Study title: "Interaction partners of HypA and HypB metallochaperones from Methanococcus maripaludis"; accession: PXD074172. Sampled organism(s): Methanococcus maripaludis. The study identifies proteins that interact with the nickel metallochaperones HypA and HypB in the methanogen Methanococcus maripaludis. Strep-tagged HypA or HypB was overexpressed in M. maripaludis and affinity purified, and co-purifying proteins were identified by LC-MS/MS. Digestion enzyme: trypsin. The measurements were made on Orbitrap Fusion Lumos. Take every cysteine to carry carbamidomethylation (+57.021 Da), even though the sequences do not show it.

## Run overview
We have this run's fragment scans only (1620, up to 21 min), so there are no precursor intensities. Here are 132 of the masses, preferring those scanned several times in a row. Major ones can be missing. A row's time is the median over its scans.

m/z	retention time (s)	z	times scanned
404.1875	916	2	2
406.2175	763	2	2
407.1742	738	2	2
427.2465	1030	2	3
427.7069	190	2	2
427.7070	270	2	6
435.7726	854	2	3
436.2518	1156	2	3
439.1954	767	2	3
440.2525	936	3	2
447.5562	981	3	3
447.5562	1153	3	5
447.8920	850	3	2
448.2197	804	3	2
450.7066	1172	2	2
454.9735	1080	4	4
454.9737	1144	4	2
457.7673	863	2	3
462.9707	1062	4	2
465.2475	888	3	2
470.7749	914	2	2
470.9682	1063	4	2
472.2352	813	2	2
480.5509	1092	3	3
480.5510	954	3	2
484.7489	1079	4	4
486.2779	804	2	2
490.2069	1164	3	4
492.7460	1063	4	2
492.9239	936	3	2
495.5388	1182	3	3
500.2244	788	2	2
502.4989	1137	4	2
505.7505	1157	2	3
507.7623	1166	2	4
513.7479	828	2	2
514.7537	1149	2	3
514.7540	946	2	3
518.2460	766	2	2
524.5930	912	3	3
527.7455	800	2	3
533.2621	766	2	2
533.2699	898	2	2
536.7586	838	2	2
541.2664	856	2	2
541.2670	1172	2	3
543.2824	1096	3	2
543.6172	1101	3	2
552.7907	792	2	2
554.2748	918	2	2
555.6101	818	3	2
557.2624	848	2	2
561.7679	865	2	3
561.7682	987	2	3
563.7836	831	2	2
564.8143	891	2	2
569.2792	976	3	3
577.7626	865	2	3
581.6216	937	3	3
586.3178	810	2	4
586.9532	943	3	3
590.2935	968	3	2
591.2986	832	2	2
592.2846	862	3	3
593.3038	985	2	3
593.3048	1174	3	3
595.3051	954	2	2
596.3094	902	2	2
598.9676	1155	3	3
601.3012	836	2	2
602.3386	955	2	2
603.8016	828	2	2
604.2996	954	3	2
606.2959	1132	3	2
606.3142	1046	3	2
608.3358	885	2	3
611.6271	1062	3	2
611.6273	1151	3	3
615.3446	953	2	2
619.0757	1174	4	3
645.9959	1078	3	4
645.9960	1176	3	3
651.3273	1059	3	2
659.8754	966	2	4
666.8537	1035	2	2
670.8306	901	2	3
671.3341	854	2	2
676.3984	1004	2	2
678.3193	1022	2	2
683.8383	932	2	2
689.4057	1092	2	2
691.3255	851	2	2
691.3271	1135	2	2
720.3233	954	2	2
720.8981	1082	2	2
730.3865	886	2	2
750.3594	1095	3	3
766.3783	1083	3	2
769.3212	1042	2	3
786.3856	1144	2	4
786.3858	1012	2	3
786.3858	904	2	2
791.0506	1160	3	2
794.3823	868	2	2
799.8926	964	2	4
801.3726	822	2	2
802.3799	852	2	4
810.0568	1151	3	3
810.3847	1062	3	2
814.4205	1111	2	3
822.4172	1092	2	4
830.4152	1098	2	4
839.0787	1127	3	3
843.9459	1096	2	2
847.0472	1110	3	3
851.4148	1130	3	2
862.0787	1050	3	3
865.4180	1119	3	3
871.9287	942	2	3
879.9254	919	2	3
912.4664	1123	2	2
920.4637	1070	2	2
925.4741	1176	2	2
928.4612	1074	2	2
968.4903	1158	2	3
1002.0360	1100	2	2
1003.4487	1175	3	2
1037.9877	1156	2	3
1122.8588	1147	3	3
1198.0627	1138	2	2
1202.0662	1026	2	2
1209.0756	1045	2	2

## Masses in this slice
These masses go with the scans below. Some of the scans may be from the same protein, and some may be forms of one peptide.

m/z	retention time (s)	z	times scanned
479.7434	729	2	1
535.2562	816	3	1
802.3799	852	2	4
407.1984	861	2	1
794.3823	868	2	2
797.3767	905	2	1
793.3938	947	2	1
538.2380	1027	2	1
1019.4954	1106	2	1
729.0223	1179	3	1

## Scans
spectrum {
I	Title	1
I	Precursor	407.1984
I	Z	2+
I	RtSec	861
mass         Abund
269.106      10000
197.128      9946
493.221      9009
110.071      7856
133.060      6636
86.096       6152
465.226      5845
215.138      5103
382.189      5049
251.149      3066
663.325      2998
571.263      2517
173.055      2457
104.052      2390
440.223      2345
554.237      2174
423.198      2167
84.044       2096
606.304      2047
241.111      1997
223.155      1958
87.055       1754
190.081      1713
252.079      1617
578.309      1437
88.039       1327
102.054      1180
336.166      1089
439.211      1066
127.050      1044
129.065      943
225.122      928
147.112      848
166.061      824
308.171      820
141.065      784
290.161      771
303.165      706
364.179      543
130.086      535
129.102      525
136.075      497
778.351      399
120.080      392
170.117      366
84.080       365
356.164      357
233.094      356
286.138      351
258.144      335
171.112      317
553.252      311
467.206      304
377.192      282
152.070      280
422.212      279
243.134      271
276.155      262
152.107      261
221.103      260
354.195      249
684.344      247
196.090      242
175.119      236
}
Interpreted peaks: 269.106 -> MH internal, 493.221 -> b4-H2O, 110.071 -> imm. H, 133.060 -> y1, 86.096 -> imm. L/I, 215.138 -> a2, 382.189 -> LMH internal, 251.149 -> HL internal, 663.325 -> b6-H2O, 571.263 -> y5, 173.055 -> y2-NH3, 104.052 -> imm. M, 440.223 -> y4, 554.237 -> y5-NH3, 423.198 -> y4-NH3, 84.044 -> imm. E-H2O, 606.304 -> b5-H2O, 241.111 -> MH-CO internal, 223.155 -> HL-CO internal, 87.055 -> imm. N, 190.081 -> y2, 102.054 -> a1, 439.211 -> MHLG internal, 225.122 -> b2-H2O, 308.171 -> HLG internal, 303.165 -> y3, 356.164 -> b3-H2O, 286.138 -> y5++, 171.112 -> LG internal, 422.212 -> y4-H2O, 243.134 -> b2, 684.344 -> y6
Putative IDs:
#1 ELMHLGN (0.99)
Source protein: F420-non-reducing hydrogenase subunit alpha (vhuA, Q6LWL5)

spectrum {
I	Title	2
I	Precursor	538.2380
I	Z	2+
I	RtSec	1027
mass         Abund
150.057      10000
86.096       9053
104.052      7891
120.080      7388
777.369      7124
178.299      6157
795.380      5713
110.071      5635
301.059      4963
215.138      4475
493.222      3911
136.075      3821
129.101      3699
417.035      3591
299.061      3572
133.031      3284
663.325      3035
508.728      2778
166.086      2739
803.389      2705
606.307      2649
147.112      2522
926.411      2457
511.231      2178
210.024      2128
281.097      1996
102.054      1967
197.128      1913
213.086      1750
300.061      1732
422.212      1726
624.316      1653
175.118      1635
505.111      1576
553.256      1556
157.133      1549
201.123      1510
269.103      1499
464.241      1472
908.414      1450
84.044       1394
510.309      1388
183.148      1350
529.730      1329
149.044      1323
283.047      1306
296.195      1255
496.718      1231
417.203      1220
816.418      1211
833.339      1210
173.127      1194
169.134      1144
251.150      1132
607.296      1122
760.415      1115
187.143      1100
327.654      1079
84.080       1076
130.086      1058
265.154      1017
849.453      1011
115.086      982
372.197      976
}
Interpreted peaks: 150.057 -> y1, 86.096 -> imm. L/I, 104.052 -> imm. M, 777.369 -> b7-H2O, 795.380 -> b7, 110.071 -> imm. H, 215.138 -> a2, 493.222 -> b4-H2O, 663.325 -> b6-H2O, 606.307 -> b5-H2O, 926.411 -> b8, 511.231 -> b4, 281.097 -> y2, 102.054 -> a1, 422.212 -> HLGN internal, 624.316 -> b5, 269.103 -> MH internal, 908.414 -> b8-H2O, 84.044 -> imm. E-H2O, 529.730 -> p-NH3++, 833.339 -> y7, 251.150 -> HL internal
Putative IDs:
#1 ELMHLGNMM (0.99)
Source protein: F420-non-reducing hydrogenase subunit alpha (vhuA, Q6LWL5)

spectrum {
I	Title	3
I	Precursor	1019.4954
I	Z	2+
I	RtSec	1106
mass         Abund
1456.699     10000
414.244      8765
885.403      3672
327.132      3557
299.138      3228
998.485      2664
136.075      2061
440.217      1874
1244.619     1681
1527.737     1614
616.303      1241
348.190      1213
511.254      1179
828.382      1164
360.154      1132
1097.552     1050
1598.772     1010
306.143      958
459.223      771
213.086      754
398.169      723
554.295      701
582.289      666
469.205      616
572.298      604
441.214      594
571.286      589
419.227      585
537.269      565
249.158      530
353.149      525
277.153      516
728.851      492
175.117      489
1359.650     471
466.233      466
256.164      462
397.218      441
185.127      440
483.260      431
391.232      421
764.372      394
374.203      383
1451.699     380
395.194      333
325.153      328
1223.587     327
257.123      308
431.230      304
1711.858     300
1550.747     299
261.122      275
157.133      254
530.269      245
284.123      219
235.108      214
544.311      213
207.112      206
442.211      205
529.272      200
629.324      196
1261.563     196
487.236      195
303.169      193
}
Interpreted peaks: 1456.699 -> y14, 414.244 -> y4, 885.403 -> y9, 327.132 -> b2, 299.138 -> a2, 998.485 -> y10, 136.075 -> imm. Y, 440.217 -> b3, 1244.619 -> y12, 1527.737 -> y15, 616.303 -> y6, 348.190 -> YLA internal, 511.254 -> b4, 828.382 -> y8, 360.154 -> PDF internal, 1097.552 -> y11, 1598.772 -> y16, 459.223 -> PDFV internal, 213.086 -> PD internal, 554.295 -> a5, 582.289 -> b5, 419.227 -> YLAA internal, 249.158 -> YL-CO internal, 277.153 -> YL internal, 728.851 -> y14++, 175.117 -> y1, 1359.650 -> y13, 256.164 -> LAA internal, 397.218 -> y4-NH3, 185.127 -> LA internal, 483.260 -> a4, 764.372 -> y15++, 1711.858 -> y17, 157.133 -> LA-CO internal, 284.123 -> APD internal, 529.272 -> y5, 629.324 -> PDFVLG internal
Putative IDs:
#1 YYLAAPDFVLGPDSDPAAR (0.99)
Source protein: F420-non-reducing hydrogenase subunit alpha (vhuA, Q6LWL5)

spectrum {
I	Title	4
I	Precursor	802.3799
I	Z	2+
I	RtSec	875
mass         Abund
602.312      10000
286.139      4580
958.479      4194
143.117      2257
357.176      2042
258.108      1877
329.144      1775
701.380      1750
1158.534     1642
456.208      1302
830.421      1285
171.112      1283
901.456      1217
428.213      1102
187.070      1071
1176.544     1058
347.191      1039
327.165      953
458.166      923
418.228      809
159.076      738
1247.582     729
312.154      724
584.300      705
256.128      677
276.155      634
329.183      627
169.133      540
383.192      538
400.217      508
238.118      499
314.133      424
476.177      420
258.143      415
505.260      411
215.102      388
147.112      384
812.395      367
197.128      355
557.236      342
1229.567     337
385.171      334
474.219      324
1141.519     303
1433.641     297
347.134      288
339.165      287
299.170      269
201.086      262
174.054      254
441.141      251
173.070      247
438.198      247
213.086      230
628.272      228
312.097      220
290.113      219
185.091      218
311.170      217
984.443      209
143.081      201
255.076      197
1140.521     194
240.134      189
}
Interpreted peaks: 602.312 -> y6, 286.139 -> b3, 958.479 -> y10, 143.117 -> a2, 357.176 -> b4, 258.108 -> DAA internal, 701.380 -> y7, 1158.534 -> y11-H2O, 456.208 -> PSAAE internal, 830.421 -> y8, 171.112 -> b2, 901.456 -> y9, 428.213 -> b5, 187.070 -> DA internal, 1176.544 -> y11, 347.191 -> y3, 327.165 -> PSAA internal, 418.228 -> y4, 159.076 -> SA internal, 1247.582 -> y12, 584.300 -> y6-H2O, 256.128 -> PSA internal, 276.155 -> y2, 329.183 -> y3-H2O, 169.133 -> VP-CO internal, 400.217 -> y4-H2O, 238.118 -> PSA-H2O internal, 476.177 -> DAAW[+31.9898] internal, 258.143 -> a3, 505.260 -> y5, 215.102 -> VD internal, 147.112 -> y1, 197.128 -> VP internal, 1229.567 -> y12-H2O, 1433.641 -> y14, 347.134 -> AW[+31.9898]G internal, 339.165 -> b4-H2O, 201.086 -> AE internal, 628.272 -> b6-H2O, 290.113 -> AW[+31.9898] internal, 185.091 -> PS internal, 984.443 -> b10-H2O, 143.081 -> AA internal
Putative IDs:
#1 AVDAAW[+31.9898]GAEVPSAAEK (0.90)
Source protein: F420-non-reducing hydrogenase subunit alpha (vhuA, Q6LWL5)

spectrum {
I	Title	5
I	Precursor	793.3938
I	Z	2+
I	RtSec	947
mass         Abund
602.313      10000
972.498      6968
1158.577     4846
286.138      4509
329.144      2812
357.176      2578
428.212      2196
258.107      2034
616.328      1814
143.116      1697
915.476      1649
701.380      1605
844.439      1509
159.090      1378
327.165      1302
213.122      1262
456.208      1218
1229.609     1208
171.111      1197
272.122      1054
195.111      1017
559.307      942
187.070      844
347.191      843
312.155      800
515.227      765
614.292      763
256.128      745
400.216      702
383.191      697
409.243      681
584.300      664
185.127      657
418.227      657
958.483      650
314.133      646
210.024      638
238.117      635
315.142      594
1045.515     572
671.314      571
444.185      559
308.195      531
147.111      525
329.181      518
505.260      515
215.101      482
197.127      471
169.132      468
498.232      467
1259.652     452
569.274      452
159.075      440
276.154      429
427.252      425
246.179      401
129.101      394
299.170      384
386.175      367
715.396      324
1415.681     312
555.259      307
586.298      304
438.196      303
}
Compared with scan 4, this peptide measures about 17.97 Da lighter. Shared peaks include scan 4's b5, y1, y2, y3, y4, y5, y6 and y7. Moved by the same mass: scan 4's y11 to 1158.577, y12 to 1229.609, y14 to 1415.681.
Interpreted peaks: 602.313 -> y6, 972.498 -> y10, 1158.577 -> y11, 286.138 -> b3, 357.176 -> b4, 428.212 -> b5, 258.107 -> DAA internal, 143.116 -> a2, 915.476 -> y9, 701.380 -> y7, 844.439 -> y8, 159.090 -> imm. W, 327.165 -> PSAA internal, 456.208 -> PSAAE internal, 1229.609 -> y12, 171.111 -> b2, 272.122 -> GAE[+14.0157] internal, 187.070 -> DA internal, 347.191 -> y3, 614.292 -> b6, 256.128 -> PSA internal, 400.216 -> y4-H2O, 584.300 -> y6-H2O, 418.227 -> y4, 238.117 -> PSA-H2O internal, 315.142 -> AWG internal, 671.314 -> b7, 444.185 -> DAAW internal, 147.111 -> y1, 329.181 -> y3-H2O, 505.260 -> y5, 215.101 -> VD internal, 197.127 -> VP internal, 169.132 -> VP-CO internal, 159.075 -> SA internal, 276.154 -> y2, 129.101 -> y1-H2O, 1415.681 -> y14, 586.298 -> a6
Putative IDs:
#1 AVDAAWGAE[+14.0157]VPSAAEK (0.90)
Source protein: F420-non-reducing hydrogenase subunit alpha (vhuA, Q6LWL5)

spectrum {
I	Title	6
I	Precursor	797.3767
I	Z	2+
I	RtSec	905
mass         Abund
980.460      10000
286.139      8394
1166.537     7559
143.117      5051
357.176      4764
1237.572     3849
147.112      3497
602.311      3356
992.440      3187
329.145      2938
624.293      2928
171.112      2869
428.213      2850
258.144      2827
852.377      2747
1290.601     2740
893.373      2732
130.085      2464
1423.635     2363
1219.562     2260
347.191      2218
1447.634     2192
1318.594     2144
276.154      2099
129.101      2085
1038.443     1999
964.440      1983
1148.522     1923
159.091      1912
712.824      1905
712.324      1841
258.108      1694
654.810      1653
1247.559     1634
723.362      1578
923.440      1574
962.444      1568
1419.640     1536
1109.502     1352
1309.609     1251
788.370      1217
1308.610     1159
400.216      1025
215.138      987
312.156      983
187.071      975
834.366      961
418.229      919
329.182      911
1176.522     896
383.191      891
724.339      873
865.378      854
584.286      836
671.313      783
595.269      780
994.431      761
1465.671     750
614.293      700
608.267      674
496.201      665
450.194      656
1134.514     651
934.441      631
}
Against scan 5, the neutral mass is about 7.97 Da heavier. Shared peaks include that scan's b5, b6, b7, y1, y2, y3, y4 and y6. Moved by the same mass: that scan's y9 to 923.440, y10 to 980.460, y11 to 1166.537, y12 to 1237.572, y14 to 1423.635.
Interpreted peaks: 980.460 -> y10, 286.139 -> b3, 1166.537 -> y11, 143.117 -> a2, 357.176 -> b4, 1237.572 -> y12, 147.112 -> y1, 602.311 -> y6, 992.440 -> b10, 171.112 -> b2, 428.213 -> b5, 258.144 -> a3, 1290.601 -> y13-H2O, 893.373 -> b9, 130.085 -> y1-NH3, 1423.635 -> y14, 1219.562 -> y12-H2O, 347.191 -> y3, 1447.634 -> b15, 1318.594 -> b14, 276.154 -> y2, 129.101 -> y1-H2O, 964.440 -> a10, 1148.522 -> y11-H2O, 159.091 -> imm. W, 712.824 -> y14++ 13C, 712.324 -> y14++, 258.108 -> DAA internal, 654.810 -> y13++, 1247.559 -> b13, 923.440 -> y9, 962.444 -> y10-H2O, 1419.640 -> a15, 1309.609 -> y13 13C, 788.370 -> p-H2O++, 1308.610 -> y13, 400.216 -> y4-H2O, 187.071 -> DA internal, 418.229 -> y4, 329.182 -> y3-H2O, 1176.522 -> b12, 724.339 -> b8-H2O, 865.378 -> a9, 671.313 -> b7, 614.293 -> b6
Putative IDs:
#1 AVDAAWGAEVPSAAEK with a sodium ion in place of a proton (+21.982 Da) (unlocalised) (0.90)
Source protein: F420-non-reducing hydrogenase subunit alpha (vhuA, Q6LWL5)

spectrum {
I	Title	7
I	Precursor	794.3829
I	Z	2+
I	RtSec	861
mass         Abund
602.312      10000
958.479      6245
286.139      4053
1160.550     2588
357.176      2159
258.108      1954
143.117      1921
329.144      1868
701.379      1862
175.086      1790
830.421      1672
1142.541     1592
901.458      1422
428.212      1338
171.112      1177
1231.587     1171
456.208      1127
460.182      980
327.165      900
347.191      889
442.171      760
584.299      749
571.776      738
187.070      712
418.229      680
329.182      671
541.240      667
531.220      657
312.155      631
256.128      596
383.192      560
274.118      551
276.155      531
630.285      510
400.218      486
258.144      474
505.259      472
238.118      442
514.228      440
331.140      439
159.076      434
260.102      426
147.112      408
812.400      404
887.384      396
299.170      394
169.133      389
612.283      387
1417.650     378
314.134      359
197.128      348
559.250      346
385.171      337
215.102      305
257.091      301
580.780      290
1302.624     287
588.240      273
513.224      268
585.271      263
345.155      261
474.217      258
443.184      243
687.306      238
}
Against scan 5, this peptide measures about 1.98 Da heavier. Shared peaks include scan 5's b5, y1, y2, y3, y4, y5, y6 and y7. Moved by the same mass: that scan's y11 to 1160.550, y12 to 1231.587, y14 to 1417.650.
Interpreted peaks: 602.312 -> y6, 958.479 -> y10, 286.139 -> b3, 1160.550 -> y11, 357.176 -> b4, 258.108 -> DAA internal, 143.117 -> a2, 701.379 -> y7, 830.421 -> y8, 1142.541 -> y11-H2O, 901.458 -> y9, 428.212 -> b5, 171.112 -> b2, 1231.587 -> y12, 456.208 -> PSAAE internal, 460.182 -> DAAW[+15.9949] internal, 327.165 -> PSAA internal, 347.191 -> y3, 584.299 -> y6-H2O, 571.776 -> y11-H2O++, 187.070 -> DA internal, 418.229 -> y4, 329.182 -> y3-H2O, 256.128 -> PSA internal, 274.118 -> AW[+15.9949] internal, 276.155 -> y2, 630.285 -> b6, 400.218 -> y4-H2O, 258.144 -> a3, 505.259 -> y5, 238.118 -> PSA-H2O internal, 331.140 -> AW[+15.9949]G internal, 159.076 -> SA internal, 260.102 -> W[+15.9949]G internal, 147.112 -> y1, 887.384 -> b9, 169.133 -> VP-CO internal, 1417.650 -> y14, 197.128 -> VP internal, 215.102 -> VD internal, 580.780 -> y11++, 1302.624 -> y13, 345.155 -> AAW[+15.9949] internal, 687.306 -> b7
Putative IDs:
#1 AVDAAW[+15.9949]GAEVPSAAEK (0.90)
Source protein: F420-non-reducing hydrogenase subunit alpha (vhuA, Q6LWL5)

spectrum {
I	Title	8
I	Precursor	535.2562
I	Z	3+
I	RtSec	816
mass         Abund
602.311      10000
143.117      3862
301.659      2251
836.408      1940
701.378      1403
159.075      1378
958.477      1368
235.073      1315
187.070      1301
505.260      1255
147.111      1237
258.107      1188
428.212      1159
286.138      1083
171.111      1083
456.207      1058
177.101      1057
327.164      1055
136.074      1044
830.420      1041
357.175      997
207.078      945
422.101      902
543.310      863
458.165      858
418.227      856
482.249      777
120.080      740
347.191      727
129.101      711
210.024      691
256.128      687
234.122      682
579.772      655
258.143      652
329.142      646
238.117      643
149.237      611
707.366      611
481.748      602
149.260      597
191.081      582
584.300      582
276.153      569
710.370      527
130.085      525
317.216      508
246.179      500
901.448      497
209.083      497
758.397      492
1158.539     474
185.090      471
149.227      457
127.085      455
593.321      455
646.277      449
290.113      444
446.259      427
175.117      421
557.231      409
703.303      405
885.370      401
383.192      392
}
Same neutral mass as scan 4, in a different charge state. Shared peaks include that scan's y3, y4, y5, y6, y7, y8, y9 and y10.
Interpreted peaks: 602.311 -> y6, 143.117 -> a2, 301.659 -> y6++, 701.378 -> y7, 159.075 -> SA internal, 958.477 -> y10, 187.070 -> DA internal, 505.260 -> y5, 147.111 -> y1, 258.107 -> DAA internal, 428.212 -> b5, 286.138 -> b3, 171.111 -> b2, 456.207 -> PSAAE internal, 327.164 -> PSAA internal, 830.420 -> y8, 357.175 -> b4, 418.227 -> y4, 347.191 -> y3, 129.101 -> y1-H2O, 256.128 -> PSA internal, 579.772 -> y11-H2O++, 258.143 -> a3, 238.117 -> PSA-H2O internal, 584.300 -> y6-H2O, 276.153 -> y2, 130.085 -> y1-NH3, 901.448 -> y9, 1158.539 -> y11-H2O, 185.090 -> PS internal, 646.277 -> b6, 290.113 -> AW[+31.9898] internal, 703.303 -> b7, 885.370 -> b9-H2O
Putative IDs:
#1 AVDAAW[+31.9898]GAEVPSAAEK (0.90)
Source protein: F420-non-reducing hydrogenase subunit alpha (vhuA, Q6LWL5)

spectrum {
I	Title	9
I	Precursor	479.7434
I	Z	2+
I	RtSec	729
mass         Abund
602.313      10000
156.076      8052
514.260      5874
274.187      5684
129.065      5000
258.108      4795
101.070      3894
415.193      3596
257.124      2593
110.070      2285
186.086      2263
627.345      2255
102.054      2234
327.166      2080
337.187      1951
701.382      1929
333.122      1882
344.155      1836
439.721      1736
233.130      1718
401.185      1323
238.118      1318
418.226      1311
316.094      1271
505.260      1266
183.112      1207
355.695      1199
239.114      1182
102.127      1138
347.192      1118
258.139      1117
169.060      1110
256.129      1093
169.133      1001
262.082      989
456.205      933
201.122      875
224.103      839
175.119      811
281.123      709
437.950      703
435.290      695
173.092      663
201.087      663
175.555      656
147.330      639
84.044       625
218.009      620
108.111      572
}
Against scan 5, the neutral mass is about 627.30 Da lighter. Recurring here: that scan's y3, y4, y5, y6 and y7.
Interpreted peaks: 602.313 -> y6, 129.065 -> b2, 258.108 -> b3, 101.070 -> a2, 102.054 -> imm. E, 327.166 -> PSAA internal, 701.382 -> y7, 238.118 -> PSA-H2O internal, 418.226 -> y4, 505.260 -> y5, 347.192 -> y3, 256.129 -> PSA internal, 456.205 -> PSAAE internal, 84.044 -> imm. E-H2O
Putative IDs:
#1 GAEVPSAAEK (0.99)
Source protein: F420-non-reducing hydrogenase subunit alpha (vhuA, Q6LWL5)

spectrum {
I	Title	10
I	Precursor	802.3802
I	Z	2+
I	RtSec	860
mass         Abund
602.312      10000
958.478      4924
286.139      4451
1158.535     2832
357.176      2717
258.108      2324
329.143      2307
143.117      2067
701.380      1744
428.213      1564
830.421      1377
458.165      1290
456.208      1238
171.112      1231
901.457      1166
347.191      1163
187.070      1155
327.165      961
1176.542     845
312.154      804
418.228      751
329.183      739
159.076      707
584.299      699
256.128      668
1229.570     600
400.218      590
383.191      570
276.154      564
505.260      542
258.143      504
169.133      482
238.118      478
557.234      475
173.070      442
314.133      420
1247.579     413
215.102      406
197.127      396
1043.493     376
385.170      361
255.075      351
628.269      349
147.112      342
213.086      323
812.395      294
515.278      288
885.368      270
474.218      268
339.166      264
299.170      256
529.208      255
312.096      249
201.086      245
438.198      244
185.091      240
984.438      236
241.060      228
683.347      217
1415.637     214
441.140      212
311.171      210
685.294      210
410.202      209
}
Same precursor as scan 4 and at about the same time. The peaks in common include scan 4's y5, y6, y7, y8, y9, y10, y11 and y12.
Interpreted peaks: 602.312 -> y6, 958.478 -> y10, 286.139 -> b3, 1158.535 -> y11-H2O, 357.176 -> b4, 258.108 -> DAA internal, 143.117 -> a2, 701.380 -> y7, 428.213 -> b5, 830.421 -> y8, 456.208 -> PSAAE internal, 171.112 -> b2, 901.457 -> y9, 347.191 -> y3, 187.070 -> DA internal, 327.165 -> PSAA internal, 1176.542 -> y11, 418.228 -> y4, 329.183 -> y3-H2O, 159.076 -> SA internal, 584.299 -> y6-H2O, 256.128 -> PSA internal, 1229.570 -> y12-H2O, 400.218 -> y4-H2O, 276.154 -> y2, 505.260 -> y5, 258.143 -> a3, 169.133 -> VP-CO internal, 238.118 -> PSA-H2O internal, 1247.579 -> y12, 215.102 -> VD internal, 197.127 -> VP internal, 628.269 -> b6-H2O, 147.112 -> y1, 885.368 -> b9-H2O, 339.166 -> b4-H2O, 201.086 -> AE internal, 185.091 -> PS internal, 984.438 -> b10-H2O, 1415.637 -> y14-H2O, 685.294 -> b7-H2O, 410.202 -> b5-H2O
Putative IDs:
#1 AVDAAW[+31.9898]GAEVPSAAEK (0.90)
Source protein: F420-non-reducing hydrogenase subunit alpha (vhuA, Q6LWL5)

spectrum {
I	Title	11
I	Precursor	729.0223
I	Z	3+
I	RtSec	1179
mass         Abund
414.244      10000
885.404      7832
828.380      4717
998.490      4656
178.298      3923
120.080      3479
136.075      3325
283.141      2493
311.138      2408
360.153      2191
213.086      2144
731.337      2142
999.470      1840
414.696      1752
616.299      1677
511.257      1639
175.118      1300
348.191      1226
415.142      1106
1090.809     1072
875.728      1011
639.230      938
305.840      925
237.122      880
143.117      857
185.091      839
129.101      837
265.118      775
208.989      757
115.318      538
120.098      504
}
Compared with scan 3, the neutral mass is about 147.07 Da heavier. The peaks in common include scan 3's y1, y4, y6, y8, y9 and y10.
Interpreted peaks: 414.244 -> y4, 885.404 -> y9, 828.380 -> y8, 998.490 -> y10, 120.080 -> imm. F, 136.075 -> imm. Y, 283.141 -> a2, 311.138 -> b2, 360.153 -> PDF internal, 213.086 -> PD internal, 731.337 -> y7, 414.696 -> y8++, 616.299 -> y6, 511.257 -> y5-H2O, 175.118 -> y1, 348.191 -> YLA internal, 415.142 -> PDSD internal, 185.091 -> PD-CO internal
Putative IDs:
#1 FYYLAAPDFVLGPDSDPAAR (0.90)
Source protein: F420-non-reducing hydrogenase subunit alpha (vhuA, Q6LWL5)

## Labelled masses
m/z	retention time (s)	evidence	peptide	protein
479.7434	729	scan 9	GAEVPSAAEK	vhuA
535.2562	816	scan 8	AVDAAW[+31.9898]GAEVPSAAEK	vhuA
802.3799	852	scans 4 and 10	AVDAAW[+31.9898]GAEVPSAAEK	vhuA
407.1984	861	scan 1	ELMHLGN	vhuA
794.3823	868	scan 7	AVDAAW[+15.9949]GAEVPSAAEK	vhuA
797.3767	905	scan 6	AVDAAWGAEVPSAAEK with a sodium ion in place of a proton (+21.982 Da); the site is not settled	vhuA
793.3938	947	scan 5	AVDAAWGAE[+14.0157]VPSAAEK	vhuA
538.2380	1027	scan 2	ELMHLGNMM	vhuA
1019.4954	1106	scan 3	YYLAAPDFVLGPDSDPAAR	vhuA
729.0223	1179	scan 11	FYYLAAPDFVLGPDSDPAAR	vhuA

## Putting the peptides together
- Scans 1, 2, 3, 4, 5, 6, 7, 8, 9, 10 and 11: 6 peptides of F420-non-reducing hydrogenase subunit alpha (vhuA, Q6LWL5). These scans cover residues 75-90, 93-101 and 108-127 of its 418 residues.